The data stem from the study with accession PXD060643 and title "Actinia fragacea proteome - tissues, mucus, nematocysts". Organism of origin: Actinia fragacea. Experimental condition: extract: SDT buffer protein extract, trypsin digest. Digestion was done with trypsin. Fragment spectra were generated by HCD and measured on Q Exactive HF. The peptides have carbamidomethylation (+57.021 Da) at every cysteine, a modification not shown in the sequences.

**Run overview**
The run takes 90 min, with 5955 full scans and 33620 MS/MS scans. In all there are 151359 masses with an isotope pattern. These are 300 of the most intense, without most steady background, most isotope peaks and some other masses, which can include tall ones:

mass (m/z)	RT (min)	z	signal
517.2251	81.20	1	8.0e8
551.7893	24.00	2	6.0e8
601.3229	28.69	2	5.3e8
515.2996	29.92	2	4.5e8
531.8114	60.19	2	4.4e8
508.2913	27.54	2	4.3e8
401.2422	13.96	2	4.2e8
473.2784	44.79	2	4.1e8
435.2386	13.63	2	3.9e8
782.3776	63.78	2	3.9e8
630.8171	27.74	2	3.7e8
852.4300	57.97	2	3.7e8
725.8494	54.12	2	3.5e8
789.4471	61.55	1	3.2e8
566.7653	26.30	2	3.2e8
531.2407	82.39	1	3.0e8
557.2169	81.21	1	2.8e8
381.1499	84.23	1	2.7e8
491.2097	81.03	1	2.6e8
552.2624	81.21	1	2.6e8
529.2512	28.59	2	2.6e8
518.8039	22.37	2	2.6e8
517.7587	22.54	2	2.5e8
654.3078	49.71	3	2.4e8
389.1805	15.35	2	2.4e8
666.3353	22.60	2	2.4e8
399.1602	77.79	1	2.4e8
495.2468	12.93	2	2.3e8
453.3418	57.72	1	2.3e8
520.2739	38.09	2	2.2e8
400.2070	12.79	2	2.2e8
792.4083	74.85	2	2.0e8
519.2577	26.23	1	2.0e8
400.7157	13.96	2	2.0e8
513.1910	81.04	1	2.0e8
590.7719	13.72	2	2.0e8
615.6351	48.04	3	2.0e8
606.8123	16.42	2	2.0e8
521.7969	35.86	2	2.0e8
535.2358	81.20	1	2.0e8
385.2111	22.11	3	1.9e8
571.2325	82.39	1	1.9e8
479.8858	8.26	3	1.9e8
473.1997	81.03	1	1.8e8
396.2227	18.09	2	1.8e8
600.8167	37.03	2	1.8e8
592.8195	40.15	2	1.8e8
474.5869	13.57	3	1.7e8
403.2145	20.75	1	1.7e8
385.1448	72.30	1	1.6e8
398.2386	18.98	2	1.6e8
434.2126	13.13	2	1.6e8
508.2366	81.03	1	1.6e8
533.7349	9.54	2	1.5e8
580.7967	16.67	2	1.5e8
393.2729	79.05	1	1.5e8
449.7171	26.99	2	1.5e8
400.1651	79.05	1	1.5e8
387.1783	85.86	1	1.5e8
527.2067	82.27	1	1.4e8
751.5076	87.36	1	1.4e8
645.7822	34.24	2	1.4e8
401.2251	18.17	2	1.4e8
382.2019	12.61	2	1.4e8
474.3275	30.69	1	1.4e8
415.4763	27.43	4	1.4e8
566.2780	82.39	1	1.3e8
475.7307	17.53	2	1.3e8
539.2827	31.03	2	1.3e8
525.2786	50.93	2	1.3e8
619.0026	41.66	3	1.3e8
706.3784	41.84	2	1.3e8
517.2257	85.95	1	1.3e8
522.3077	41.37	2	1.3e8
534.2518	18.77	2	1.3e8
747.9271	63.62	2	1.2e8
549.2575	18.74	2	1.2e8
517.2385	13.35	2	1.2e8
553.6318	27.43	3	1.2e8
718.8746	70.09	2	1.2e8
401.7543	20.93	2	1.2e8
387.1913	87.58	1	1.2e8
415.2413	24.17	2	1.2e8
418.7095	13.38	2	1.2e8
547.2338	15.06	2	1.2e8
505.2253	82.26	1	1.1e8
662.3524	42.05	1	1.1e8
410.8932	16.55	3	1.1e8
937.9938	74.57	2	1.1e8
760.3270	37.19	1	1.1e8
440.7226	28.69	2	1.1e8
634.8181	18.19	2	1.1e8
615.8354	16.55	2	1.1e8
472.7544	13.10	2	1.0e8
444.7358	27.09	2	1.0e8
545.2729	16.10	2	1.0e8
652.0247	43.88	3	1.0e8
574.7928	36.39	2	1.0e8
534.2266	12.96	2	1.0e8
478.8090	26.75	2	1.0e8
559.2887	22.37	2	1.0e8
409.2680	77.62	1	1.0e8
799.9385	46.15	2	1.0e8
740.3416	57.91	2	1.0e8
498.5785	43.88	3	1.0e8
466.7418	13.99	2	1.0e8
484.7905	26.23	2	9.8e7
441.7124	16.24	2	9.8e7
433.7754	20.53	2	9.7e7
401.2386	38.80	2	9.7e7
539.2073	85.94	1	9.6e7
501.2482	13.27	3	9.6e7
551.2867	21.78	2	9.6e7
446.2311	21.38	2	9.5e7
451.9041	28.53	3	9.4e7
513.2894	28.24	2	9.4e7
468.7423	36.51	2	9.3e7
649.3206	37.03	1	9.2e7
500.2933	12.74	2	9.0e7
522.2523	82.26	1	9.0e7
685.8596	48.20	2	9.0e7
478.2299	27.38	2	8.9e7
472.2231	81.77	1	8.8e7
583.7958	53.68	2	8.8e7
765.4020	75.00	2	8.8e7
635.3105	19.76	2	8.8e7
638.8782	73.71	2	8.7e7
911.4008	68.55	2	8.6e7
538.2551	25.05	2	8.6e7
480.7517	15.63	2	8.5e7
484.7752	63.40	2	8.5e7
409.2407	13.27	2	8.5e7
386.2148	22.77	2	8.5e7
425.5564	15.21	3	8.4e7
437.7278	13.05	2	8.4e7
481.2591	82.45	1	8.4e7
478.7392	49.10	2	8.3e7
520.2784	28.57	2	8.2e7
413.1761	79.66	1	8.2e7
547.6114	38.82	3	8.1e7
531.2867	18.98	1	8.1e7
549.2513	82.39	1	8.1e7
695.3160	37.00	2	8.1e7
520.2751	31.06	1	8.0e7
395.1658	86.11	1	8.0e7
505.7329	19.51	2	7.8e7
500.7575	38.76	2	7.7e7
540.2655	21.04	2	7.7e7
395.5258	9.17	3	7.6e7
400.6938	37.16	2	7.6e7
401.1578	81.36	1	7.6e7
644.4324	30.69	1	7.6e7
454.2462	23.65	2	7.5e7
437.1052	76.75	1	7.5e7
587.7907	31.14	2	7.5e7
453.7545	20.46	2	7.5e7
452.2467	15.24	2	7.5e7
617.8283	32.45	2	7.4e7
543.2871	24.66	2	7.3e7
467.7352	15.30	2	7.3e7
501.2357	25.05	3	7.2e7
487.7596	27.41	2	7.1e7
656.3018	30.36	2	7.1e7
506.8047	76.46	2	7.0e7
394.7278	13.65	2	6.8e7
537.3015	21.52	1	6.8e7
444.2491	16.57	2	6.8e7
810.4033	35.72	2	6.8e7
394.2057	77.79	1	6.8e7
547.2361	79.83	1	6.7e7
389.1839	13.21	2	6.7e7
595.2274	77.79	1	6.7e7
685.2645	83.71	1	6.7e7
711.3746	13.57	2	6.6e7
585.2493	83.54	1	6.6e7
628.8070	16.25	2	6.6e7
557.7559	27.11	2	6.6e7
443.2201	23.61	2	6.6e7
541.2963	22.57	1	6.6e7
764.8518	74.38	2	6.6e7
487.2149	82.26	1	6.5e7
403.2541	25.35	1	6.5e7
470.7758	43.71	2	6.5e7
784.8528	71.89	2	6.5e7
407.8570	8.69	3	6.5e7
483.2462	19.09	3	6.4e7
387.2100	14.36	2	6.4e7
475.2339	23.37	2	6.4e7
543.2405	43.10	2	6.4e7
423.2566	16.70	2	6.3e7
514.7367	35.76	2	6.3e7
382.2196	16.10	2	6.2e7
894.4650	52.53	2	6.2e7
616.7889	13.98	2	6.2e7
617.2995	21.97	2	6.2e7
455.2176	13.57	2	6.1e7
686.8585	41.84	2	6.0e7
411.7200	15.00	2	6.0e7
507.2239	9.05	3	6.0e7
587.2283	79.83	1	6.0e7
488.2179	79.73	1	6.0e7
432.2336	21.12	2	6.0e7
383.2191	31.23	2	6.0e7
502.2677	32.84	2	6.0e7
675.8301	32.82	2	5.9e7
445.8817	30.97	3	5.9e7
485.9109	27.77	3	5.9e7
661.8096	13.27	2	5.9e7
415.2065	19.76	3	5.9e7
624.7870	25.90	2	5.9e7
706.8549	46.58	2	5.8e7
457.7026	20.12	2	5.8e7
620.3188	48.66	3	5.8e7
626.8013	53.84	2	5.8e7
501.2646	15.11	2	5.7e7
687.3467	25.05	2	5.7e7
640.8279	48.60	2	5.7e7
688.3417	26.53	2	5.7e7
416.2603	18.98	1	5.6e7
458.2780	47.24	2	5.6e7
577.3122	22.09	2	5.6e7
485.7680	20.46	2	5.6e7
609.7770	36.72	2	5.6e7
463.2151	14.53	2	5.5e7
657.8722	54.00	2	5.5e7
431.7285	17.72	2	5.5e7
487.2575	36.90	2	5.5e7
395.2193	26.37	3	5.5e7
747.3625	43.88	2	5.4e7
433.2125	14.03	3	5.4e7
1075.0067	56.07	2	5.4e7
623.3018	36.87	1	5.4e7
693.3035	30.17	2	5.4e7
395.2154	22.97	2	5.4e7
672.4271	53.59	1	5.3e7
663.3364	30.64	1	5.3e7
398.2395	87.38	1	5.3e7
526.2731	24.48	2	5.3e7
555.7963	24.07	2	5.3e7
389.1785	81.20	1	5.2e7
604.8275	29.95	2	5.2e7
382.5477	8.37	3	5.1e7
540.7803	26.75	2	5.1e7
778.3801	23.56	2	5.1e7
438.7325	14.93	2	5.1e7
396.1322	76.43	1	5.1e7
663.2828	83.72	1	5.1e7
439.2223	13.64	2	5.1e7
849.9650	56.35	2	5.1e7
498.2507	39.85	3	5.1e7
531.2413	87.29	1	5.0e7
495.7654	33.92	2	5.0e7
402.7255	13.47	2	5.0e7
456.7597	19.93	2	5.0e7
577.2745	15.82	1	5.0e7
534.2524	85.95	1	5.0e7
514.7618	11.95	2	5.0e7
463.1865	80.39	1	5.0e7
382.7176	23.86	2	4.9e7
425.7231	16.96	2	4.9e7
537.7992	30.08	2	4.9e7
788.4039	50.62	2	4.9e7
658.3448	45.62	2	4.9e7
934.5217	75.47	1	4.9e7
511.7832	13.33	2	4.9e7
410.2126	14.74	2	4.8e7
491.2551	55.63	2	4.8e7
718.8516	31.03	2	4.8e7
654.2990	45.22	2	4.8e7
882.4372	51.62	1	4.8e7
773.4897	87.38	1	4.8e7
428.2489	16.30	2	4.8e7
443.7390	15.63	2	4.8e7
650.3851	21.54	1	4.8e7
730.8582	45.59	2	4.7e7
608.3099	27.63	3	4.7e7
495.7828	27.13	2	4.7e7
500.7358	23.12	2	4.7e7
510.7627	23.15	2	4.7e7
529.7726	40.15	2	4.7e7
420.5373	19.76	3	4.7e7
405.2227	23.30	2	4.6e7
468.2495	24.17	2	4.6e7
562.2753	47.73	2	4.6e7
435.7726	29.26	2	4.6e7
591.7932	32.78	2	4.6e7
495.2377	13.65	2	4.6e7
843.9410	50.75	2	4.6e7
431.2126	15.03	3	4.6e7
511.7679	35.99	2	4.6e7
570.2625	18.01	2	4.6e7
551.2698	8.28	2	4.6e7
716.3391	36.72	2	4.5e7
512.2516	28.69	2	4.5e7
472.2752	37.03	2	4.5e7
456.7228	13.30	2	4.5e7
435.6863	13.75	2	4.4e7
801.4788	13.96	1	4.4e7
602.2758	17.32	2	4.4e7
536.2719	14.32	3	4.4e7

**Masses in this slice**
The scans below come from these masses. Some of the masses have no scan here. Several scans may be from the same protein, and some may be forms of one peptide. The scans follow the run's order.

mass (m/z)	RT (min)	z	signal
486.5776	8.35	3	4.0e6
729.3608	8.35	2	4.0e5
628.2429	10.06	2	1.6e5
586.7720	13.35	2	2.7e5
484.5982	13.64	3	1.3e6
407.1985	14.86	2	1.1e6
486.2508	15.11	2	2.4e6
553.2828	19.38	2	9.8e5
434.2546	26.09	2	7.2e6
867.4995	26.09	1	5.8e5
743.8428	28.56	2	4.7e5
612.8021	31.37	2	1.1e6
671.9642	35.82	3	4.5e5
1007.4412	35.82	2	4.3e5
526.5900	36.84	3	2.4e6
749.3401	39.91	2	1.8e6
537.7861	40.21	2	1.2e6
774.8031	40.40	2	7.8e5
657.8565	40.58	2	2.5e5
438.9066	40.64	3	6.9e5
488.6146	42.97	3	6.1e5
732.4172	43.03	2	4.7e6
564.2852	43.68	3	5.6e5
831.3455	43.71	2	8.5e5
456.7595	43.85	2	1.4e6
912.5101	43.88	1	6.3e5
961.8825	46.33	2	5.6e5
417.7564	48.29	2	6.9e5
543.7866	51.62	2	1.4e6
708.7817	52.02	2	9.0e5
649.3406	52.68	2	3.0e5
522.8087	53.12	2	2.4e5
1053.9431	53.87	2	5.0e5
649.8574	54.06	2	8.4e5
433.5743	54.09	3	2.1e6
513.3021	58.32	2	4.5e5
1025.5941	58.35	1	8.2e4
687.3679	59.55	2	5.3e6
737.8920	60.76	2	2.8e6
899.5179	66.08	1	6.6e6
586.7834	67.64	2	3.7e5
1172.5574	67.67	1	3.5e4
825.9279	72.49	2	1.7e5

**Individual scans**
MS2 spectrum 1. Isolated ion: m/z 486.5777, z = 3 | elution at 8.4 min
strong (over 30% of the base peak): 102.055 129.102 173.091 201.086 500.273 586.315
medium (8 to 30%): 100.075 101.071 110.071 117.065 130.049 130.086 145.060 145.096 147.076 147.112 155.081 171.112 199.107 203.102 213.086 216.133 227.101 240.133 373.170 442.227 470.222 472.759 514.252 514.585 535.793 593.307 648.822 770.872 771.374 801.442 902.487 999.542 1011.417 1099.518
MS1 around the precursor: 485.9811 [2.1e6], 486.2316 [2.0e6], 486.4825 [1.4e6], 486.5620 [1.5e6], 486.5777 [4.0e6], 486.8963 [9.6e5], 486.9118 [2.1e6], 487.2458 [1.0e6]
Sequences that fit:
1. SGQDAPTSKPENVK	0.99
Labelled peaks:
| m/z | ion |
|---|---|
| 147.112 | y1 |
| 586.315 | y5 |
| 801.442 | y7 |
| 902.487 | y8 |
| 999.542 | y9 |
| 500.273 | y9²⁺ |
| 535.793 | y10²⁺ |
| 593.307 | y11²⁺ |
| 145.060 | b2 |
| 129.102 | y1-H2O |
| 130.086 | y1-NH3 |
| 648.822 | y12-NH3²⁺ |
| 117.065 | a2 |
| 442.227 | SKPE internal |
| 101.071 | immonium Q |
| 102.055 | immonium E |

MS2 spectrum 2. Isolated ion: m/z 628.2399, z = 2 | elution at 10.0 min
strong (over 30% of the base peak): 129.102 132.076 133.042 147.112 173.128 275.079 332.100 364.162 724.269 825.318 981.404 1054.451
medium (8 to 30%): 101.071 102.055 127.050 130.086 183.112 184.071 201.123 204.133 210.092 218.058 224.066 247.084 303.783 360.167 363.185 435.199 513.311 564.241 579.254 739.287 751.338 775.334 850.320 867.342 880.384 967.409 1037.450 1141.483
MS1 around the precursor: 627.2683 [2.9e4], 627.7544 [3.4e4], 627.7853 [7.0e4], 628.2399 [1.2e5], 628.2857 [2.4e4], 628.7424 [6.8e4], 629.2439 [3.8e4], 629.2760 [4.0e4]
Sequences that fit:
1. NCGVTCEACGK	0.90
Labelled peaks:
| m/z | ion |
|---|---|
| 147.112 | y1 |
| 204.133 | y2 |
| 364.162 | y3 |
| 435.199 | y4 |
| 564.241 | y5 |
| 724.269 | y6 |
| 825.318 | y7 |
| 981.404 | y9 |
| 275.079 | b2 |
| 332.100 | b3 |
| 129.102 | y1-H2O |
| 130.086 | y1-NH3 |
| 247.084 | a2 |
| 173.128 | VT-CO internal |
| 183.112 | VT-H2O internal |
| 201.123 | VT internal |
| 218.058 | CG internal |
| 102.055 | immonium E |
| 133.042 | immonium C(cam) |

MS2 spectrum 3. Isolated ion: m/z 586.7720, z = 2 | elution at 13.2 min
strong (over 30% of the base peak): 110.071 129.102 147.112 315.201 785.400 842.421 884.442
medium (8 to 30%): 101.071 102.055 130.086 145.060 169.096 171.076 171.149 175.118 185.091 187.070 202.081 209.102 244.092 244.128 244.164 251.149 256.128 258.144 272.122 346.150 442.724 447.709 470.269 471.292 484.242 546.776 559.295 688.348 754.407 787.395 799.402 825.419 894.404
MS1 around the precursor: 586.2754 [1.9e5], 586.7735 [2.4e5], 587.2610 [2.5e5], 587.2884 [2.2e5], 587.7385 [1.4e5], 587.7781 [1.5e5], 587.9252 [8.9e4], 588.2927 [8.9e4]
Sequences that fit:
1. SGGEGPPSEEVK	0.99
Labelled peaks:
| m/z | ion |
|---|---|
| 147.112 | y1 |
| 688.348 | y6 |
| 785.400 | y7 |
| 842.421 | y8 |
| 145.060 | b2 |
| 202.081 | b3 |
| 129.102 | y1-H2O |
| 130.086 | y1-NH3 |
| 244.092 | GGE internal |
| 102.055 | immonium E |

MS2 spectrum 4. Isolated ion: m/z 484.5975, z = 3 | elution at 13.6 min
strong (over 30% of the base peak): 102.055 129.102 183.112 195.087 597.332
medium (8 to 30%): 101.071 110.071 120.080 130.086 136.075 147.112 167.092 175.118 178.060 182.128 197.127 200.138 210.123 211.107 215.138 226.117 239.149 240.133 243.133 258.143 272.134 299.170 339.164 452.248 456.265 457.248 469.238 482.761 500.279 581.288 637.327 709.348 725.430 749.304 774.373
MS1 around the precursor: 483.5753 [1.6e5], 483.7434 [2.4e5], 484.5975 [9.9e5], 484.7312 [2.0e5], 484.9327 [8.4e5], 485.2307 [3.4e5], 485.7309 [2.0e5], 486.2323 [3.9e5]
Sequences that fit:
1. QVEIEQKPPQQK	0.90
Labelled peaks:
| m/z | ion |
|---|---|
| 147.112 | y1 |
| 500.279 | y4 |
| 597.332 | y5 |
| 299.170 | y5²⁺ |
| 725.430 | y6 |
| 129.102 | y1-H2O |
| 130.086 | y1-NH3 |
| 258.143 | y2-NH3 |
| 482.761 | y8-H2O²⁺ |
| 210.123 | b2-H2O |
| 211.107 | b2-NH3 |
| 339.164 | b3-H2O |
| 452.248 | b4-H2O |
| 581.288 | b5-H2O |
| 709.348 | b6-H2O |
| 101.071 | a1 |
| 200.138 | a2 |
| 102.055 | immonium E |

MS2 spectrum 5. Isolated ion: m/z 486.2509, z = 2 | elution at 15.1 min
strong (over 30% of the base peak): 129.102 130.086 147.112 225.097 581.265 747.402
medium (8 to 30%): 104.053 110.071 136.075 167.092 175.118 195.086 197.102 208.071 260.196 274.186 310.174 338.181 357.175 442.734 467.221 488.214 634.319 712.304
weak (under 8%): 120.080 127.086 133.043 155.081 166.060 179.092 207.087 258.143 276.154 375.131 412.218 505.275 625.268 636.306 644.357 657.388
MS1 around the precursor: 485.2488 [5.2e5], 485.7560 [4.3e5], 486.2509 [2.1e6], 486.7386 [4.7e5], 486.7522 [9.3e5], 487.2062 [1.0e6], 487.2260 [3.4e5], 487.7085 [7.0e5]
Sequences that fit:
1. SHIENMIK	0.99
Labelled peaks:
| m/z | ion |
|---|---|
| 147.112 | y1 |
| 260.196 | y2 |
| 505.275 | y4 |
| 634.319 | y5 |
| 747.402 | y6 |
| 442.734 | y7²⁺ |
| 225.097 | b2 |
| 338.181 | b3 |
| 467.221 | b4 |
| 581.265 | b5 |
| 712.304 | b6 |
| 129.102 | y1-H2O |
| 130.086 | y1-NH3 |
| 207.087 | b2-H2O |
| 197.102 | a2 |
| 357.175 | IEN internal |
| 375.131 | ENM internal |
| 488.214 | IENM internal |
| 104.053 | immonium M |
| 110.071 | immonium H |

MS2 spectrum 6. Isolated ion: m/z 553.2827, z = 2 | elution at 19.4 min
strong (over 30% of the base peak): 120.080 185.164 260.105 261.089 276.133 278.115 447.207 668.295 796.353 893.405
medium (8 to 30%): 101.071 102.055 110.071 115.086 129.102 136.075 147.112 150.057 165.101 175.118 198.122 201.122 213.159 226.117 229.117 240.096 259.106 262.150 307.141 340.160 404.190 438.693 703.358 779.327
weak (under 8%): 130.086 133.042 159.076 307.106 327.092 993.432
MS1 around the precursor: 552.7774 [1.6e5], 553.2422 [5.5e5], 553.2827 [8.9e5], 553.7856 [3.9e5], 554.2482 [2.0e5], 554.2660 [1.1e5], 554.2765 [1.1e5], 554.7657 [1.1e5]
Sequences that fit:
1. VLPQNYESR	0.99
Labelled peaks:
| m/z | ion |
|---|---|
| 175.118 | y1 |
| 262.150 | y2 |
| 668.295 | y5 |
| 796.353 | y6 |
| 893.405 | y7 |
| 447.207 | y7²⁺ |
| 213.159 | b2 |
| 779.327 | y6-NH3 |
| 438.693 | y7-NH3²⁺ |
| 185.164 | a2 |
| 198.122 | PQ-CO internal |
| 226.117 | PQ internal |
| 340.160 | PQN internal |
| 101.071 | immonium Q |
| 102.055 | immonium E |
| 136.075 | immonium Y |

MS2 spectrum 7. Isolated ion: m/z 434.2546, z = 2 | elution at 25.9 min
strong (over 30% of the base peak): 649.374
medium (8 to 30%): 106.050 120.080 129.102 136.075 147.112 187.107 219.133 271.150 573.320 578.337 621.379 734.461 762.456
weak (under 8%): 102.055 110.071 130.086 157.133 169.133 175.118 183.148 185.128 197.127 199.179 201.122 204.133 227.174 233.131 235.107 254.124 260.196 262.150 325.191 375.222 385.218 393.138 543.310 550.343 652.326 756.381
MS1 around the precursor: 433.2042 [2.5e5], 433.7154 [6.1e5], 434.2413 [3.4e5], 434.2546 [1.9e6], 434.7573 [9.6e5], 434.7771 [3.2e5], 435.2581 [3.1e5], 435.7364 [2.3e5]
Sequences that fit:
1. NRPPLALS	0.98
Labelled peaks:
| m/z | ion |
|---|---|
| 106.050 | y1 |
| 219.133 | y2 |
| 271.150 | b2 |
| 233.131 | b4²⁺ |
| 578.337 | b5 |
| 649.374 | b6 |
| 325.191 | b6²⁺ |
| 762.456 | b7 |
| 201.122 | y2-H2O |
| 254.124 | b2-NH3 |
| 550.343 | a5 |
| 621.379 | a6 |
| 734.461 | a7 |
| 157.133 | LA-CO internal |
| 185.128 | LA internal |

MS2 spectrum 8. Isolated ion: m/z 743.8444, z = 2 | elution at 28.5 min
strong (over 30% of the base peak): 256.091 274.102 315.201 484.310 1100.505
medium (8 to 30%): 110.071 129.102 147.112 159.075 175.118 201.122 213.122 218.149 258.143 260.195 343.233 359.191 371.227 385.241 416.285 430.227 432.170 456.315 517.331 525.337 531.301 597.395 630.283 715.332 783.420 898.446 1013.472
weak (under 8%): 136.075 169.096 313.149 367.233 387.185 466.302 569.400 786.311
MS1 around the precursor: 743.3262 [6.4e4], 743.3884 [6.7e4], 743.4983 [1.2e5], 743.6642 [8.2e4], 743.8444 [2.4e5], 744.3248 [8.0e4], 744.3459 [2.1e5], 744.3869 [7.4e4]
Sequences that fit:
1. ASDISDDEEPIPAK	0.99
Labelled peaks:
| m/z | ion |
|---|---|
| 147.112 | y1 |
| 218.149 | y2 |
| 315.201 | y3 |
| 525.337 | y5 |
| 783.420 | y7 |
| 898.446 | y8 |
| 1013.472 | y9 |
| 1100.505 | y10 |
| 159.075 | b2 |
| 274.102 | b3 |
| 387.185 | b4 |
| 129.102 | y1-H2O |
| 201.122 | y2-NH3 |
| 256.091 | b3-H2O |
| 359.191 | a4 |
| 169.096 | PA internal |

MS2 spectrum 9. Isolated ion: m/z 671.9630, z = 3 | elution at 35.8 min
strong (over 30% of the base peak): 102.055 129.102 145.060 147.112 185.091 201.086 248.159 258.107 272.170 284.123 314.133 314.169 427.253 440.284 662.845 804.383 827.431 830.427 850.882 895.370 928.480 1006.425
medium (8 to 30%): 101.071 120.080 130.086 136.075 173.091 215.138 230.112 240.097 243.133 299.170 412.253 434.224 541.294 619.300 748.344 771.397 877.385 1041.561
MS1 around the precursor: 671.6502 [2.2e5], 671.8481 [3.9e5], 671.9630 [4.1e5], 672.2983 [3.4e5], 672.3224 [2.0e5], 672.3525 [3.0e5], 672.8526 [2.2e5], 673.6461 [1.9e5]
Sequences that fit:
1. (ac)-AAEVESHEIEEENAGETK	0.99
Labelled peaks:
| m/z | ion |
|---|---|
| 147.112 | y1 |
| 248.159 | y2 |
| 434.224 | y4 |
| 619.300 | y6 |
| 748.344 | y7 |
| 877.385 | y8 |
| 1006.425 | y9 |
| 850.882 | y15²⁺ |
| 185.091 | b2 |
| 314.133 | b3 |
| 895.370 | b8 |
| 129.102 | y1-H2O |
| 130.086 | y1-NH3 |
| 240.097 | AGE-H2O internal |
| 258.107 | AGE internal |
| 102.055 | immonium E |

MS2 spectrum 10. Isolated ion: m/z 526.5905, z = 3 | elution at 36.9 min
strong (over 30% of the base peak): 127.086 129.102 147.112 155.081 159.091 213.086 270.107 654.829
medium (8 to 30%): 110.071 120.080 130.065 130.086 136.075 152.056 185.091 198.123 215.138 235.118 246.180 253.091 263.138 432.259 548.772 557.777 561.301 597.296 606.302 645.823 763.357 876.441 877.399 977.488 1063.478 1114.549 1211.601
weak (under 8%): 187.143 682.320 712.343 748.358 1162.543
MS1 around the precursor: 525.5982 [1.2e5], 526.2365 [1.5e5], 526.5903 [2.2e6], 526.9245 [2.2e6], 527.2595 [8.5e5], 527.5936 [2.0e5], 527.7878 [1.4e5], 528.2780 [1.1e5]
Sequences that fit:
1. GPDPPHTLSDEWVK	0.99
Labelled peaks:
| m/z | ion |
|---|---|
| 147.112 | y1 |
| 246.180 | y2 |
| 432.259 | y3 |
| 561.301 | y4 |
| 763.357 | y6 |
| 876.441 | y7 |
| 977.488 | y8 |
| 1114.549 | y9 |
| 557.777 | y9²⁺ |
| 1211.601 | y10 |
| 606.302 | y10²⁺ |
| 654.829 | y11²⁺ |
| 712.343 | y12²⁺ |
| 155.081 | b2 |
| 270.107 | b3 |
| 129.102 | y1-H2O |
| 130.086 | y1-NH3 |
| 548.772 | y9-H2O²⁺ |
| 597.296 | y10-H2O²⁺ |
| 645.823 | y11-H2O²⁺ |
| 127.086 | a2 |
| 185.091 | PD-CO internal |
| 187.143 | TL-CO internal |
| 213.086 | PD internal |
| 215.138 | TL internal |
| 235.118 | PH internal |
| 110.071 | immonium H |
| 159.091 | immonium W |

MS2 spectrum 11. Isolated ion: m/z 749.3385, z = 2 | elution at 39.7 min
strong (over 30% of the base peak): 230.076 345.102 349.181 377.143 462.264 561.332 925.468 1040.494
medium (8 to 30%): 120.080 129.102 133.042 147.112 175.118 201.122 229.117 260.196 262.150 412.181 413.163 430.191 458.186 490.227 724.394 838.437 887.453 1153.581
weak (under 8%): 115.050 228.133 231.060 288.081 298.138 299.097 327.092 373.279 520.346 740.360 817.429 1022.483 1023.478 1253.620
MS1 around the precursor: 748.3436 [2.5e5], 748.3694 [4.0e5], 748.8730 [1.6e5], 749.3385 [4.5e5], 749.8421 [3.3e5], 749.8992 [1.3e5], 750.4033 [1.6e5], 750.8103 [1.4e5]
Sequences that fit:
1. GGDDLDSNYVLSSR	0.99
Labelled peaks:
| m/z | ion |
|---|---|
| 175.118 | y1 |
| 262.150 | y2 |
| 349.181 | y3 |
| 462.264 | y4 |
| 561.332 | y5 |
| 724.394 | y6 |
| 838.437 | y7 |
| 925.468 | y8 |
| 1040.494 | y9 |
| 1153.581 | y10 |
| 115.050 | b2 |
| 230.076 | b3 |
| 345.102 | b4 |
| 458.186 | b5 |
| 1022.483 | y9-H2O |
| 327.092 | b4-H2O |
| 430.191 | a5 |
| 201.122 | LS internal |
| 229.117 | DL internal |
| 231.060 | DD internal |
| 288.081 | GDD internal |
| 1023.478 | y9-H2O+i |

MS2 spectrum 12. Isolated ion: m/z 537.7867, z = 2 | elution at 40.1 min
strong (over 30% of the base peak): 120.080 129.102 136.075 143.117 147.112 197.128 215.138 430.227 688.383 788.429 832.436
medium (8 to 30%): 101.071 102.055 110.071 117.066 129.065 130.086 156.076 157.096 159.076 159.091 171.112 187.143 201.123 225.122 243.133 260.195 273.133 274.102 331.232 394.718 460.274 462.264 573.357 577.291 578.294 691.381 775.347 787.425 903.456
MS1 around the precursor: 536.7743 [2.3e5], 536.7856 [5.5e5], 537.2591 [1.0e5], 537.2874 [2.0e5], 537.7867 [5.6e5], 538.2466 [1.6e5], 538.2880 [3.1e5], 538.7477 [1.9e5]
Sequences that fit:
1. EIGSDLEALK	0.99
Labelled peaks:
| m/z | ion |
|---|---|
| 147.112 | y1 |
| 260.195 | y2 |
| 331.232 | y3 |
| 460.274 | y4 |
| 573.357 | y5 |
| 688.383 | y6 |
| 832.436 | y8 |
| 243.133 | b2 |
| 129.102 | y1-H2O |
| 130.086 | y1-NH3 |
| 225.122 | b2-H2O |
| 102.055 | a1 |
| 215.138 | a2 |

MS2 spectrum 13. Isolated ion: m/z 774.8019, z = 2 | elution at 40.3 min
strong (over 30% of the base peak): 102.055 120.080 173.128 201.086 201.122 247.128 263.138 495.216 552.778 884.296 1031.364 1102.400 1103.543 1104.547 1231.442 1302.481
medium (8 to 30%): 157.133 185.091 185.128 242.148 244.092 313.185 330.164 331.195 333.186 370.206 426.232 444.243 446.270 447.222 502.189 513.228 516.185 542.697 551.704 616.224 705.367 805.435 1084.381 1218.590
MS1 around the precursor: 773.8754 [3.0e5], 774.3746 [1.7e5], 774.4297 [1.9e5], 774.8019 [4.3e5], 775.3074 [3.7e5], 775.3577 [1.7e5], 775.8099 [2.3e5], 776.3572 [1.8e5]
Sequences that fit:
1. SEGDHNEDFAEALD	0.80
2. none of these	0.20
Labelled peaks:
| m/z | ion |
|---|---|
| 247.128 | y2 |
| 884.296 | b8 |
| 1031.364 | b9 |
| 516.185 | b9²⁺ |
| 1102.400 | b10 |
| 551.704 | b10²⁺ |
| 1231.442 | b11 |
| 616.224 | b11²⁺ |
| 1302.481 | b12 |
| 1084.381 | b10-H2O |
| 542.697 | b10-H2O²⁺ |
| 102.055 | immonium E |
| 120.080 | immonium F |

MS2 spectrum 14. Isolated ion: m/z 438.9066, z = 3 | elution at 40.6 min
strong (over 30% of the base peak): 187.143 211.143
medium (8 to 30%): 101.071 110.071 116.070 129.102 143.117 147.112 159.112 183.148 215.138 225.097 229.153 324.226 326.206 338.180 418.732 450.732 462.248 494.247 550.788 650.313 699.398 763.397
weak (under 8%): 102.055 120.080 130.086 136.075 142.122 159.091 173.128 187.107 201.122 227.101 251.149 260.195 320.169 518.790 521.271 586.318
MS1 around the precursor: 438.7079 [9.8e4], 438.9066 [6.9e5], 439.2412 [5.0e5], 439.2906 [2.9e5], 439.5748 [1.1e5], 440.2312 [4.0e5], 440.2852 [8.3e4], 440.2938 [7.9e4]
Sequences that fit:
1. TILSHIENM(ox)IK	0.99
Labelled peaks:
| m/z | ion |
|---|---|
| 147.112 | y1 |
| 260.195 | y2 |
| 521.271 | y4 |
| 650.313 | y5 |
| 763.397 | y6 |
| 450.732 | y7²⁺ |
| 494.247 | y8²⁺ |
| 550.788 | y9²⁺ |
| 215.138 | b2 |
| 129.102 | y1-H2O |
| 130.086 | y1-NH3 |
| 586.318 | y5-CH4SO |
| 699.398 | y6-CH4SO |
| 418.732 | y7-CH4SO²⁺ |
| 462.248 | y8-CH4SO²⁺ |
| 518.790 | y9-CH4SO²⁺ |
| 187.143 | a2 |
| 173.128 | LS-CO internal |
| 201.122 | LS internal |
| 225.097 | SH internal |
| 251.149 | HI internal |
| 320.169 | LSH-H2O internal |
| 338.180 | LSH internal |
| 102.055 | immonium E |
| 110.071 | immonium H |

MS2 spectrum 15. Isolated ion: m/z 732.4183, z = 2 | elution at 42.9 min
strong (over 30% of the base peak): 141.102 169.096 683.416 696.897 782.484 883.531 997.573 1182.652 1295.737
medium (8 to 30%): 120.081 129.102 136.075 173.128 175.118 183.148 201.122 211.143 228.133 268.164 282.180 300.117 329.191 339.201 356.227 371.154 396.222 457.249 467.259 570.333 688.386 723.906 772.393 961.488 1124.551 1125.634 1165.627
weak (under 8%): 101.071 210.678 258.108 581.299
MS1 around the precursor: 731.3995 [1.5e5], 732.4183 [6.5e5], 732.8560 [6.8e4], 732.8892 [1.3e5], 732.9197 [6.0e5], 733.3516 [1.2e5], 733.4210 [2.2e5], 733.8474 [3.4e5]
Sequences that fit:
1. APLGQNTVLLQGPR	0.99
Labelled peaks:
| m/z | ion |
|---|---|
| 175.118 | y1 |
| 329.191 | y3 |
| 457.249 | y4 |
| 570.333 | y5 |
| 683.416 | y6 |
| 782.484 | y7 |
| 883.531 | y8 |
| 997.573 | y9 |
| 1125.634 | y10 |
| 1182.652 | y11 |
| 1295.737 | y12 |
| 696.897 | y13²⁺ |
| 169.096 | b2 |
| 282.180 | b3 |
| 339.201 | b4 |
| 467.259 | b5 |
| 581.299 | b6 |
| 1165.627 | y11-NH3 |
| 688.386 | y13-NH3²⁺ |
| 141.102 | a2 |
| 723.906 | p-NH3²⁺ |
| 173.128 | TV-CO internal |
| 183.148 | PL-CO internal |
| 201.122 | TV internal |
| 211.143 | PL internal |
| 268.164 | PLG internal |
| 396.222 | PLGQ internal |
| 101.071 | immonium Q |

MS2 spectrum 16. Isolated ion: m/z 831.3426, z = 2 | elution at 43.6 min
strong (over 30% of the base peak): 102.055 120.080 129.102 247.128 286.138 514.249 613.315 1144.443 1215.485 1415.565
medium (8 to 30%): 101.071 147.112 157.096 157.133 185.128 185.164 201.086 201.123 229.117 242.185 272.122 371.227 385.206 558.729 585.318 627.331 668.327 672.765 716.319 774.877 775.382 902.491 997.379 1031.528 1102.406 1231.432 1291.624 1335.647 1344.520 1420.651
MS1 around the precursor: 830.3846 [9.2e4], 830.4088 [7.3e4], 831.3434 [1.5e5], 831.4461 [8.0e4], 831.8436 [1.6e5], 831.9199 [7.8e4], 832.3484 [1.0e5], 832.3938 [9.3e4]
Sequences that fit:
1. ISEGDHNEDFAEALD	0.80
2. none of these	0.20
Labelled peaks:
| m/z | ion |
|---|---|
| 247.128 | y2 |
| 201.123 | b2 |
| 997.379 | b9 |
| 1144.443 | b10 |
| 1215.485 | b11 |
| 1344.520 | b12 |
| 672.765 | b12²⁺ |
| 1415.565 | b13 |
| 229.117 | y2-H2O |
| 272.122 | AEA internal |
| 385.206 | AEAL internal |
| 102.055 | immonium E |
| 120.080 | immonium F |

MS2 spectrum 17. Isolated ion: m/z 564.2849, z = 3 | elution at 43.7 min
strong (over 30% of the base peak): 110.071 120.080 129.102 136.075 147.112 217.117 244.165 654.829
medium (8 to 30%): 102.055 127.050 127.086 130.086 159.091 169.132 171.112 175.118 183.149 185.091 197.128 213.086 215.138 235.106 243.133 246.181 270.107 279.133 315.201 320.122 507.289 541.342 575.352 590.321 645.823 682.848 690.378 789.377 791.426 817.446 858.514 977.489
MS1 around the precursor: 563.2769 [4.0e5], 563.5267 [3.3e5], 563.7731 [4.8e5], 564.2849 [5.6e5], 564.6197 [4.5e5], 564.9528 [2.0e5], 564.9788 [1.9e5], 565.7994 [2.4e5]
Compared with scan 10, this peptide measures about 113.08 Da heavier. The peaks in common include scan 10's y1, y2, y8 and y11²⁺.
Sequences that fit:
1. IGPDPPHTLSDEWVK	0.90
Labelled peaks:
| m/z | ion |
|---|---|
| 147.112 | y1 |
| 246.181 | y2 |
| 977.489 | y8 |
| 654.829 | y11²⁺ |
| 789.377 | y14²⁺ |
| 171.112 | b2 |
| 129.102 | y1-H2O |
| 130.086 | y1-NH3 |
| 645.823 | y11-H2O²⁺ |
| 270.107 | GPD internal |
| 102.055 | immonium E |
| 110.071 | immonium H |
| 159.091 | immonium W |

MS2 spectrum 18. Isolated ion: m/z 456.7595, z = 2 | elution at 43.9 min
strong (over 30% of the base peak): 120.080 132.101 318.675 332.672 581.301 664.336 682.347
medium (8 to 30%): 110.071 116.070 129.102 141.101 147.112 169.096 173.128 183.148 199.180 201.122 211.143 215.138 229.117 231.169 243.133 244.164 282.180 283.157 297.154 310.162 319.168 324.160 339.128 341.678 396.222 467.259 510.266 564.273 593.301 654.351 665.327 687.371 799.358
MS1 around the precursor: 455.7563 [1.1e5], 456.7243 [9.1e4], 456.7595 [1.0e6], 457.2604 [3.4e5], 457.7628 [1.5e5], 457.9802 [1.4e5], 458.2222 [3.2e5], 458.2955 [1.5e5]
Compared with scan 15, this peptide measures about 551.32 Da lighter. The peaks in common include that scan's b2, b3, b5 and b6. Moved by the same mass: scan 15's y6 to 132.101 (y1 here), y7 to 231.169 (y2 here).
Sequences that fit:
1. APLGQNTVL	0.99
Labelled peaks:
| m/z | ion |
|---|---|
| 132.101 | y1 |
| 231.169 | y2 |
| 169.096 | b2 |
| 282.180 | b3 |
| 467.259 | b5 |
| 581.301 | b6 |
| 682.347 | b7 |
| 564.273 | b6-NH3 |
| 664.336 | b7-H2O |
| 665.327 | b7-NH3 |
| 141.101 | a2 |
| 654.351 | a7 |
| 173.128 | TV-CO internal |
| 183.148 | PL-CO internal |
| 201.122 | TV internal |
| 211.143 | PL internal |
| 396.222 | PLGQ internal |
| 510.266 | PLGQN internal |

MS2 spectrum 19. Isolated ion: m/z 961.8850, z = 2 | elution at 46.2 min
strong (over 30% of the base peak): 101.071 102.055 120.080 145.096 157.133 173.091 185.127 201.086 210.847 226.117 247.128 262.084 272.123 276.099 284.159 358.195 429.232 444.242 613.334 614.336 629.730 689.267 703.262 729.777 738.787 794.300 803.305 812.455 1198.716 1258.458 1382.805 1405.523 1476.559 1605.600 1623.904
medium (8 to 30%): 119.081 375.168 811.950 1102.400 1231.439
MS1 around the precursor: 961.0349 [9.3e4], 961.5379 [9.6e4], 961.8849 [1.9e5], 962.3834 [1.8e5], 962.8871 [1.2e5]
Sequences that fit:
1. TCISEGDHNEDFAEALD	0.90
Labelled peaks:
| m/z | ion |
|---|---|
| 247.128 | y2 |
| 262.084 | b2 |
| 375.168 | b3 |
| 1258.458 | b11 |
| 629.730 | b11²⁺ |
| 1405.523 | b12 |
| 703.262 | b12²⁺ |
| 1476.559 | b13 |
| 738.787 | b13²⁺ |
| 1605.600 | b14 |
| 803.305 | b14²⁺ |
| 729.777 | b13-H2O²⁺ |
| 794.300 | b14-H2O²⁺ |
| 272.123 | AEA internal |
| 102.055 | immonium E |
| 120.080 | immonium F |

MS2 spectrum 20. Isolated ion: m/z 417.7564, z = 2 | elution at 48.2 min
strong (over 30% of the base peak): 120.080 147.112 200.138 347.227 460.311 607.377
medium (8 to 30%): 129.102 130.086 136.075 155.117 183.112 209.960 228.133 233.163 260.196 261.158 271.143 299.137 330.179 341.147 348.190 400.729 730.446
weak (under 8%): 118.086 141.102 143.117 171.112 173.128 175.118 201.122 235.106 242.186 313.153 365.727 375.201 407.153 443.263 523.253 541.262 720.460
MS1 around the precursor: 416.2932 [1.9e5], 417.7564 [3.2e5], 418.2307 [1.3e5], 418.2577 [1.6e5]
Sequences that fit:
1. NLFISLK	0.99
Labelled peaks:
| m/z | ion |
|---|---|
| 147.112 | y1 |
| 260.196 | y2 |
| 347.227 | y3 |
| 460.311 | y4 |
| 607.377 | y5 |
| 720.460 | y6 |
| 228.133 | b2 |
| 375.201 | b3 |
| 129.102 | y1-H2O |
| 130.086 | y1-NH3 |
| 242.186 | y2-H2O |
| 200.138 | a2 |
| 173.128 | IS-CO internal |
| 183.112 | IS-H2O internal |
| 201.122 | IS internal |
| 233.163 | LF-CO internal |
| 261.158 | LF internal |
| 330.179 | FIS-H2O internal |
| 348.190 | FIS internal |
| 120.080 | immonium F |

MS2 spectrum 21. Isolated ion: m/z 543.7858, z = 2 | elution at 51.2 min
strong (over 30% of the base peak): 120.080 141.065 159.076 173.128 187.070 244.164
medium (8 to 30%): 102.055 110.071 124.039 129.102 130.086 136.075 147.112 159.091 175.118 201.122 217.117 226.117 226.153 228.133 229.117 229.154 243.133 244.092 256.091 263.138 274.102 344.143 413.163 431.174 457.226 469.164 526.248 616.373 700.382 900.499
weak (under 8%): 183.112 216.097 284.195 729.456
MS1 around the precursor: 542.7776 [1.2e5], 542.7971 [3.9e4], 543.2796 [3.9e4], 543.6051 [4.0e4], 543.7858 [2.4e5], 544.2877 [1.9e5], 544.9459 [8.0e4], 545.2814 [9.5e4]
Sequences that fit:
1. GESIDDLIPK	0.99
Labelled peaks:
| m/z | ion |
|---|---|
| 147.112 | y1 |
| 244.164 | y2 |
| 700.382 | y6 |
| 900.499 | y8 |
| 187.070 | b2 |
| 274.102 | b3 |
| 129.102 | y1-H2O |
| 130.086 | y1-NH3 |
| 226.153 | y2-H2O |
| 256.091 | b3-H2O |
| 159.076 | a2 |
| 344.143 | IDD internal |
| 431.174 | SIDD internal |
| 457.226 | IDDL internal |
| 102.055 | immonium E |

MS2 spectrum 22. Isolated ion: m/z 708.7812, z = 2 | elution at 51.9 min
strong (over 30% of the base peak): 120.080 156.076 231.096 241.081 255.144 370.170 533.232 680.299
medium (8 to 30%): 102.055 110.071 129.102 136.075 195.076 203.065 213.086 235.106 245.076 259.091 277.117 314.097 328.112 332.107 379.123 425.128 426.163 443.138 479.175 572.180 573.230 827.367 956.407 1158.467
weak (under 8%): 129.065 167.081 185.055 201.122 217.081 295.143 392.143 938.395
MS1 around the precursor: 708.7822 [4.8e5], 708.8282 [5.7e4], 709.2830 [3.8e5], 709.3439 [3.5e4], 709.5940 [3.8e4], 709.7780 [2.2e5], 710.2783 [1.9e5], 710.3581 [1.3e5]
Sequences that fit:
1. EESDEFFYDVH	0.99
Labelled peaks:
| m/z | ion |
|---|---|
| 156.076 | y1 |
| 255.144 | y2 |
| 370.170 | y3 |
| 533.232 | y4 |
| 680.299 | y5 |
| 827.367 | y6 |
| 956.407 | y7 |
| 1158.467 | y9 |
| 259.091 | b2 |
| 938.395 | y7-H2O |
| 241.081 | b2-H2O |
| 328.112 | b3-H2O |
| 443.138 | b4-H2O |
| 572.180 | b5-H2O |
| 102.055 | a1 |
| 231.096 | a2 |
| 185.055 | SD-H2O internal |
| 203.065 | SD internal |
| 217.081 | ES internal |
| 245.076 | DE internal |
| 277.117 | EF internal |
| 295.143 | FF internal |
| 314.097 | ESD-H2O internal |
| 332.107 | ESD internal |
| 392.143 | DEF internal |
| 426.163 | FYD internal |
| 479.175 | SDEF internal |
| 573.230 | FFYD internal |
| 110.071 | immonium H |
| 120.080 | immonium F |
| 136.075 | immonium Y |

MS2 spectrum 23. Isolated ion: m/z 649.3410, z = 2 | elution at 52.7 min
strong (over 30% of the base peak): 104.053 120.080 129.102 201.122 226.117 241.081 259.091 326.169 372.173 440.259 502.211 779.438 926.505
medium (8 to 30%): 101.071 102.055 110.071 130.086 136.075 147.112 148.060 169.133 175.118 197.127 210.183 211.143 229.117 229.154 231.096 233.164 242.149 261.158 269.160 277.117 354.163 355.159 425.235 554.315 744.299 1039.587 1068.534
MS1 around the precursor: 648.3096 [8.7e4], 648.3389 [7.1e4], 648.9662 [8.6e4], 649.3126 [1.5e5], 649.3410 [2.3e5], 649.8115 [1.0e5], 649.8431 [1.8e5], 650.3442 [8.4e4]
Sequences that fit:
1. EELFEPLPAPR	0.99
Labelled peaks:
| m/z | ion |
|---|---|
| 175.118 | y1 |
| 440.259 | y4 |
| 779.438 | y7 |
| 926.505 | y8 |
| 1039.587 | y9 |
| 259.091 | b2 |
| 372.173 | b3 |
| 241.081 | b2-H2O |
| 354.163 | b3-H2O |
| 102.055 | a1 |
| 231.096 | a2 |
| 211.143 | PL internal |
| 233.164 | LF-CO internal |
| 261.158 | LF internal |
| 277.117 | FE internal |
| 120.080 | immonium F |

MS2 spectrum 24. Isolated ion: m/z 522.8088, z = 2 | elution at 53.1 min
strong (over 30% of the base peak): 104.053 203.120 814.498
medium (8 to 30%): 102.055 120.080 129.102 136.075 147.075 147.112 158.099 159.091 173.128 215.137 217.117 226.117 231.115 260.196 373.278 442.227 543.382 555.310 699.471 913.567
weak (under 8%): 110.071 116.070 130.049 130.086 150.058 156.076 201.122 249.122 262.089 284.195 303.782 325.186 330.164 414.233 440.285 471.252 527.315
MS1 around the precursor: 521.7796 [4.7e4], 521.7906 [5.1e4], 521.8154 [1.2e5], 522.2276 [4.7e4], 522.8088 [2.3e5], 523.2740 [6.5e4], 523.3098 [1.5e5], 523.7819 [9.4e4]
Sequences that fit:
1. MVDGVGLLIK	0.99
Labelled peaks:
| m/z | ion |
|---|---|
| 147.112 | y1 |
| 260.196 | y2 |
| 373.278 | y3 |
| 543.382 | y5 |
| 699.471 | y7 |
| 814.498 | y8 |
| 913.567 | y9 |
| 231.115 | b2 |
| 129.102 | y1-H2O |
| 130.086 | y1-NH3 |
| 203.120 | a2 |
| 284.195 | GLL internal |
| 104.053 | immonium M |

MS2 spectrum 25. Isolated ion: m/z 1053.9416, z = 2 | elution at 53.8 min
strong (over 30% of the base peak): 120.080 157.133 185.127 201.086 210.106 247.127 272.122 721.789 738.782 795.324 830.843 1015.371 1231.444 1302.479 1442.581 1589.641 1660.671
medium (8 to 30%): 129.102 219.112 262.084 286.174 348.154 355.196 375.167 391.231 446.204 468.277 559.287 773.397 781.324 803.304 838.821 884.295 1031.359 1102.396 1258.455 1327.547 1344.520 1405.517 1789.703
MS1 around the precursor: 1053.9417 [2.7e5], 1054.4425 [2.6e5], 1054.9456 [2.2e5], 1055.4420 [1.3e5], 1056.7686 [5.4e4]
Compared with scan 19, this peptide measures about 184.11 Da heavier. The peaks in common include scan 19's y2. Moved by the same mass, divided by the ion's charge: that scan's b2 to 446.204 (b4 here), b3 to 559.287 (b5 here), b11 to 1442.581 (b13 here), b11²⁺ to 721.789 (b13²⁺ here), b12 to 1589.641 (b14 here).
Sequences that fit:
1. AITCISEGDHNEDFAEALD	0.99
Labelled peaks:
| m/z | ion |
|---|---|
| 247.127 | y2 |
| 185.127 | b2 |
| 286.174 | b3 |
| 446.204 | b4 |
| 559.287 | b5 |
| 1327.547 | b12 |
| 1442.581 | b13 |
| 721.789 | b13²⁺ |
| 1589.641 | b14 |
| 795.324 | b14²⁺ |
| 1660.671 | b15 |
| 830.843 | b15²⁺ |
| 1789.703 | b16 |
| 157.133 | a2 |
| 201.086 | AE internal |
| 219.112 | FA internal |
| 262.084 | TC internal |
| 272.122 | AEA internal |
| 348.154 | FAE internal |
| 375.167 | ITC internal |
| 120.080 | immonium F |

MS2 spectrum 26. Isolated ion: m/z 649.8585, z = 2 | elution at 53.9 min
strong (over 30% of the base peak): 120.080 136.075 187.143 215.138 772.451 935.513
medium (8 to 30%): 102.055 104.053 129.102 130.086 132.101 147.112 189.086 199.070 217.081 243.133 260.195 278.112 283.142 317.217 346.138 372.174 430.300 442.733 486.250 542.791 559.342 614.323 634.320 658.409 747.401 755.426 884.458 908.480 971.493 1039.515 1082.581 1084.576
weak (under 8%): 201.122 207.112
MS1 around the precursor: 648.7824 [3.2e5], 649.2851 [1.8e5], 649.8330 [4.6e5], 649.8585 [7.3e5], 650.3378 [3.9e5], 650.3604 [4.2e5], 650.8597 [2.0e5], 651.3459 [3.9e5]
Relative to scan 14, this peptide measures about 16.00 Da lighter. Recurring here: that scan's b2, y1 and y2. Shifted by that mass, divided by the ion's charge: scan 14's y5 to 634.320, y6 to 747.401, y7²⁺ to 442.733, y8²⁺ to 486.250, y9²⁺ to 542.791.
Sequences that fit:
1. TILSHIENMIK	0.99
Labelled peaks:
| m/z | ion |
|---|---|
| 147.112 | y1 |
| 260.195 | y2 |
| 634.320 | y5 |
| 747.401 | y6 |
| 884.458 | y7 |
| 442.733 | y7²⁺ |
| 971.493 | y8 |
| 486.250 | y8²⁺ |
| 1084.576 | y9 |
| 542.791 | y9²⁺ |
| 215.138 | b2 |
| 908.480 | b8 |
| 1039.515 | b9 |
| 129.102 | y1-H2O |
| 130.086 | y1-NH3 |
| 187.143 | a2 |
| 102.055 | immonium E |
| 104.053 | immonium M |
Probable second peptide in the scan: ESFYNVELGIK (2+, m/z 649.83): b2 217.081, y3 317.217, y4 430.300, y5 559.342, y6 658.409, y7 772.451, y8 935.513, y9 1082.581

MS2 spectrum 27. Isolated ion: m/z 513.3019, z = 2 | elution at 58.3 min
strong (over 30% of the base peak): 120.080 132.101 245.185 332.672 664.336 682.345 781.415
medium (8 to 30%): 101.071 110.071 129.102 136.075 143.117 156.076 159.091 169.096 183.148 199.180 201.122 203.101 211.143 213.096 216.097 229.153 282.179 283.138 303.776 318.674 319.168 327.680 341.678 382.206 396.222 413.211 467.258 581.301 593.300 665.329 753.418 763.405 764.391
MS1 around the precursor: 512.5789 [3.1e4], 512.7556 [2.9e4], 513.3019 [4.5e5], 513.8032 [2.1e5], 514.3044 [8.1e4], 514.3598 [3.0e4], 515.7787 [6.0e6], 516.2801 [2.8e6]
Against scan 18, the neutral mass is about 113.08 Da heavier. Recurring here: that scan's b2, b3, b5, b6, b7 and y1.
Sequences that fit:
1. APLGQNTVLL	0.99
Labelled peaks:
| m/z | ion |
|---|---|
| 132.101 | y1 |
| 245.185 | y2 |
| 169.096 | b2 |
| 282.179 | b3 |
| 467.258 | b5 |
| 581.301 | b6 |
| 682.345 | b7 |
| 781.415 | b8 |
| 664.336 | b7-H2O |
| 763.405 | b8-H2O |
| 764.391 | b8-NH3 |
| 753.418 | a8 |
| 183.148 | PL-CO internal |
| 201.122 | TV internal |
| 211.143 | PL internal |
| 216.097 | NT internal |
| 396.222 | PLGQ internal |
| 413.211 | LGQN internal |
| 101.071 | immonium Q |

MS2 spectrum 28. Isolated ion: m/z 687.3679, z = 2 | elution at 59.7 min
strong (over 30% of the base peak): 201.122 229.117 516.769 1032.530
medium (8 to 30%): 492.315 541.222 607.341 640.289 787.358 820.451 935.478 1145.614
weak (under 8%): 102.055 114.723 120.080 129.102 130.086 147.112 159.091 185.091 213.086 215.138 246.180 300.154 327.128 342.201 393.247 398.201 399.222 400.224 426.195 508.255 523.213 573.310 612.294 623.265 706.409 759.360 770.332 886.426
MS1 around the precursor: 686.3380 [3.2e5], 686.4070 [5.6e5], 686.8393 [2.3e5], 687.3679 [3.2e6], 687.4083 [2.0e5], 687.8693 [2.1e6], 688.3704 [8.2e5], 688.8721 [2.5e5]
Sequences that fit:
1. VELPDNVDVFVK	0.99
Labelled peaks:
| m/z | ion |
|---|---|
| 147.112 | y1 |
| 246.180 | y2 |
| 393.247 | y3 |
| 492.315 | y4 |
| 607.341 | y5 |
| 706.409 | y6 |
| 820.451 | y7 |
| 935.478 | y8 |
| 1032.530 | y9 |
| 516.769 | y9²⁺ |
| 1145.614 | y10 |
| 573.310 | y10²⁺ |
| 229.117 | b2 |
| 342.201 | b3 |
| 129.102 | y1-H2O |
| 130.086 | y1-NH3 |
| 508.255 | y9-NH3²⁺ |
| 201.122 | a2 |
| 185.091 | PD-CO internal |
| 213.086 | PD internal |
| 327.128 | PDN internal |
| 426.195 | PDNV internal |
| 541.222 | PDNVD internal |
| 640.289 | PDNVDV internal |
| 102.055 | immonium E |
| 120.080 | immonium F |

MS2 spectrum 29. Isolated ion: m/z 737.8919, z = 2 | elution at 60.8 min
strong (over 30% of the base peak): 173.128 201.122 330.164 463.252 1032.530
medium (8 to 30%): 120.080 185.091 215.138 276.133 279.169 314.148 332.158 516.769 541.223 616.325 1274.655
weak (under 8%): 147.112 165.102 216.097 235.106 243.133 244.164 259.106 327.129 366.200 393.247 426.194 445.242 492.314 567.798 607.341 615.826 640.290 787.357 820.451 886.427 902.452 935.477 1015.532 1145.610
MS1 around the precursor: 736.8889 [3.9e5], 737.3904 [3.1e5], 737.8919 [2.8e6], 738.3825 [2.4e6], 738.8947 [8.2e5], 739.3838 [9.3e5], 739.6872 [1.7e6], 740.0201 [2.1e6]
Compared with scan 28, the neutral mass is about 101.05 Da heavier. Recurring here: that scan's y3, y4, y5, y7, y8, y9, y9²⁺ and y10. Shifted by that mass: that scan's b2 to 330.164 (b3 here).
Sequences that fit:
1. TVELPDNVDVFVK	0.99
Labelled peaks:
| m/z | ion |
|---|---|
| 147.112 | y1 |
| 393.247 | y3 |
| 492.314 | y4 |
| 607.341 | y5 |
| 820.451 | y7 |
| 935.477 | y8 |
| 1032.530 | y9 |
| 516.769 | y9²⁺ |
| 1145.610 | y10 |
| 1274.655 | y11 |
| 201.122 | b2 |
| 330.164 | b3 |
| 173.128 | a2 |
| 215.138 | EL-CO internal |
| 243.133 | EL internal |
| 327.129 | PDN internal |
| 426.194 | PDNV internal |
| 541.223 | PDNVD internal |
| 640.290 | PDNVDV internal |
| 120.080 | immonium F |

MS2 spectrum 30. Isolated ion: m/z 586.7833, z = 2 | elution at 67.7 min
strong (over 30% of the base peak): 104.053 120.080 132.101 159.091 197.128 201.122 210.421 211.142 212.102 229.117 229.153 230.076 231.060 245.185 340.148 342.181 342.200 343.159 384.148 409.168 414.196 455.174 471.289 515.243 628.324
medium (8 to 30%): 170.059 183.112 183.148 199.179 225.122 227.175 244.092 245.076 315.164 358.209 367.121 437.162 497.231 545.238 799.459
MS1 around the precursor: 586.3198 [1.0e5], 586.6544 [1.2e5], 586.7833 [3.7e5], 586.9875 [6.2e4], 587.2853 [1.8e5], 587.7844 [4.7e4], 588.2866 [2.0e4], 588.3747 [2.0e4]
Sequences that fit:
1. DNIAMLPNGDL	0.99
Labelled peaks:
| m/z | ion |
|---|---|
| 132.101 | y1 |
| 515.243 | y5 |
| 628.324 | y6 |
| 230.076 | b2 |
| 343.159 | b3 |
| 414.196 | b4 |
| 545.238 | b5 |
| 229.117 | y2-H2O |
| 497.231 | y5-H2O |
| 315.164 | a3 |
| 342.181 | MLP internal |
| 384.148 | PNGD internal |
| 104.053 | immonium M |

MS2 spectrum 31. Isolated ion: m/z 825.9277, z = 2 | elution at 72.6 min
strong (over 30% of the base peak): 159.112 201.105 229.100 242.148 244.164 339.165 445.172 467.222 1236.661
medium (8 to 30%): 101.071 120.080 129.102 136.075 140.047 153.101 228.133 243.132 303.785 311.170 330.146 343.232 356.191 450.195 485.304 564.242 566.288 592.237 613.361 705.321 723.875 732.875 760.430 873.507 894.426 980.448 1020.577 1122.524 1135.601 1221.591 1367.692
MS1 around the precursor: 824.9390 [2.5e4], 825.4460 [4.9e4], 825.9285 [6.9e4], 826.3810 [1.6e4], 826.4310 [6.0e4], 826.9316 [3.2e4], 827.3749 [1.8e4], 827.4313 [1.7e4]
Sequences that fit:
1. SVPMTDFIFQAAVPK	0.99
Labelled peaks:
| m/z | ion |
|---|---|
| 244.164 | y2 |
| 343.232 | y3 |
| 485.304 | y5 |
| 613.361 | y6 |
| 760.430 | y7 |
| 873.507 | y8 |
| 1020.577 | y9 |
| 1135.601 | y10 |
| 1236.661 | y11 |
| 1367.692 | y12 |
| 732.875 | y13²⁺ |
| 129.102 | y1-H2O |
| 723.875 | y13-H2O²⁺ |
| 159.112 | a2 |
| 242.148 | AAV internal |
| 330.146 | PMT internal |
| 445.172 | PMTD internal |
| 592.237 | PMTDF internal |
| 705.321 | PMTDFI internal |
| 101.071 | immonium Q |
| 120.080 | immonium F |

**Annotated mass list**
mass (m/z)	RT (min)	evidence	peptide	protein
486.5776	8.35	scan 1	SGQDAPTSKPENVK	Fibronectin type III domain-containing protein-like (A0A6P8GZP3)
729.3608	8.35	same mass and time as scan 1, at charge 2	SGQDAPTSKPENVK	Fibronectin type III domain-containing protein-like (A0A6P8GZP3)
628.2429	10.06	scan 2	NCGVTCEACGK	Uncharacterized protein LOC116306328 (A0A6P8IYH9)
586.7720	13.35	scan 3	SGGEGPPSEEVK	Fibronectin type III domain-containing protein-like (A0A6P8GZP3)
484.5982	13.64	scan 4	QVEIEQKPPQQK	AP-1 complex subunit gamma (A0A6P8HHK9)
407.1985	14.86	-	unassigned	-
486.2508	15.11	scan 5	SHIENMIK	Large ribosomal subunit protein uL6 (A0A6P8IC26)
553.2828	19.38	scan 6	VLPQNYESR	Gelsolin-like protein 1 (A0A6P8IA26)
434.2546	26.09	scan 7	NRPPLALS	60S ribosomal protein L18-like (A0A6P8IWZ8)
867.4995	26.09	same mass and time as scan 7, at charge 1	NRPPLALS	60S ribosomal protein L18-like (A0A6P8IWZ8)
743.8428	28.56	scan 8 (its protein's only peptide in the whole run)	ASDISDDEEPIPAK	non-specific serine/threonine protein kinase (A0A6P8HY11) (rests on one peptide)
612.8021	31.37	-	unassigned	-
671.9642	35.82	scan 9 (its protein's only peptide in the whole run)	(ac)-AAEVESHEIEEENAGETK	Density-regulated protein (A0A6P8HLK4) (rests on one peptide)
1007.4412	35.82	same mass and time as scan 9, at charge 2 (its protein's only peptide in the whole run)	(ac)-AAEVESHEIEEENAGETK	Density-regulated protein (A0A6P8HLK4) (rests on one peptide)
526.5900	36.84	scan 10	GPDPPHTLSDEWVK	Cytochrome c oxidase subunit 4 isoform 1, mitochondrial-like (A0A6P8I3G1)
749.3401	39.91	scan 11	GGDDLDSNYVLSSR	creatine kinase (A0A6P8IWT5)
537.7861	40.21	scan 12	EIGSDLEALK	Cytochrome c oxidase subunit 4 isoform 1, mitochondrial-like (A0A6P8I3G1)
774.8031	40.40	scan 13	SEGDHNEDFAEALD (uncertain)	Gelsolin-like protein 1 (A0A6P8IA26), if the peptide is right
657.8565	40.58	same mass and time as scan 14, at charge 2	TILSHIENM(ox)IK	Large ribosomal subunit protein uL6 (A0A6P8IC26)
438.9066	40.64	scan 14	TILSHIENM(ox)IK	Large ribosomal subunit protein uL6 (A0A6P8IC26)
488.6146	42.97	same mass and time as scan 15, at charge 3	APLGQNTVLLQGPR	60S ribosomal protein L18-like (A0A6P8IWZ8)
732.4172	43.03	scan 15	APLGQNTVLLQGPR	60S ribosomal protein L18-like (A0A6P8IWZ8)
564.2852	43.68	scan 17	IGPDPPHTLSDEWVK	Cytochrome c oxidase subunit 4 isoform 1, mitochondrial-like (A0A6P8I3G1)
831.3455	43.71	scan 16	ISEGDHNEDFAEALD (uncertain)	Gelsolin-like protein 1 (A0A6P8IA26), if the peptide is right
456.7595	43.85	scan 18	APLGQNTVL	60S ribosomal protein L18-like (A0A6P8IWZ8)
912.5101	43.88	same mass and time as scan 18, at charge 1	APLGQNTVL	60S ribosomal protein L18-like (A0A6P8IWZ8)
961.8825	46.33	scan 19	TCISEGDHNEDFAEALD	Gelsolin-like protein 1 (A0A6P8IA26)
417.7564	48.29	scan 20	NLFISLK	Fibronectin type III domain-containing protein-like (A0A6P8GZP3)
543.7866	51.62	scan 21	GESIDDLIPK	creatine kinase (A0A6P8IWT5)
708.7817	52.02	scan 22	EESDEFFYDVH	Gelsolin-like protein 1 (A0A6P8IA26)
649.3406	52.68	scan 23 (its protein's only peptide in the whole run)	EELFEPLPAPR	Dynein axonemal assembly factor 4 (A0A6P8HSF2) (rests on one peptide)
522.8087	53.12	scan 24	MVDGVGLLIK	creatine kinase (A0A6P8IWT5)
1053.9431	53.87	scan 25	AITCISEGDHNEDFAEALD	Gelsolin-like protein 1 (A0A6P8IA26)
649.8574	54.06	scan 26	TILSHIENMIK	Large ribosomal subunit protein uL6 (A0A6P8IC26)
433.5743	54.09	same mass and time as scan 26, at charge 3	TILSHIENMIK	Large ribosomal subunit protein uL6 (A0A6P8IC26)
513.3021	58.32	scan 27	APLGQNTVLL	60S ribosomal protein L18-like (A0A6P8IWZ8)
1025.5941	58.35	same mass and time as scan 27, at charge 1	APLGQNTVLL	60S ribosomal protein L18-like (A0A6P8IWZ8)
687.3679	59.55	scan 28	VELPDNVDVFVK	Large ribosomal subunit protein uL6 (A0A6P8IC26)
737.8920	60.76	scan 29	TVELPDNVDVFVK	Large ribosomal subunit protein uL6 (A0A6P8IC26)
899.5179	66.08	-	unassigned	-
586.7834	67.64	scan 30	DNIAMLPNGDL	Fibronectin type III domain-containing protein-like (A0A6P8GZP3)
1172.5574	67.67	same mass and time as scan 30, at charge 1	DNIAMLPNGDL	Fibronectin type III domain-containing protein-like (A0A6P8GZP3)
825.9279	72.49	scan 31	SVPMTDFIFQAAVPK	AP-1 complex subunit gamma (A0A6P8HHK9)

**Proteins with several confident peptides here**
- Scans 1, 3, 20 and 30: 4 peptides of Fibronectin type III domain-containing protein-like (LOC116286544, A0A6P8GZP3, Actinia tenebrosa). These scans cover residues 180-190, 541-547, 831-844 and 929-940 of its 1283 residues.
- Scans 4 and 31: 2 peptides of AP-1 complex subunit gamma (LOC116289305, A0A6P8HHK9, Actinia tenebrosa). These scans cover residues 610-621 and 758-772 of its 836 residues.
- Scans 5, 14, 26, 28 and 29: 4 peptides of Large ribosomal subunit protein uL6 (LOC116300284, A0A6P8IC26, Actinia tenebrosa). These scans cover residues 9-21 and 70-80 of its 189 residues.
- Scans 6, 19, 22 and 25: 4 peptides of Gelsolin-like protein 1 (LOC116300248, A0A6P8IA26, Actinia tenebrosa). These scans cover residues 85-95, 160-168 and 348-366 of its 366 residues. Scans 13 and 16 may belong here too.
- Scans 7, 15, 18 and 27: 4 peptides of 60S ribosomal protein L18-like (LOC116304908, A0A6P8IWZ8, Actinia tenebrosa). These scans cover residues 57-64 and 130-143 of its 188 residues.
- Scans 10, 12 and 17: 3 peptides of Cytochrome c oxidase subunit 4 isoform 1, mitochondrial-like (LOC116297861, A0A6P8I3G1, Actinia tenebrosa). These scans cover residues 33-42 and 104-118 of its 139 residues.
- Scans 11, 21 and 24: 3 peptides of creatine kinase (LOC116305716, A0A6P8IWT5, Actinia tenebrosa). These scans cover residues 114-127, 351-360 and 368-377 of its 377 residues.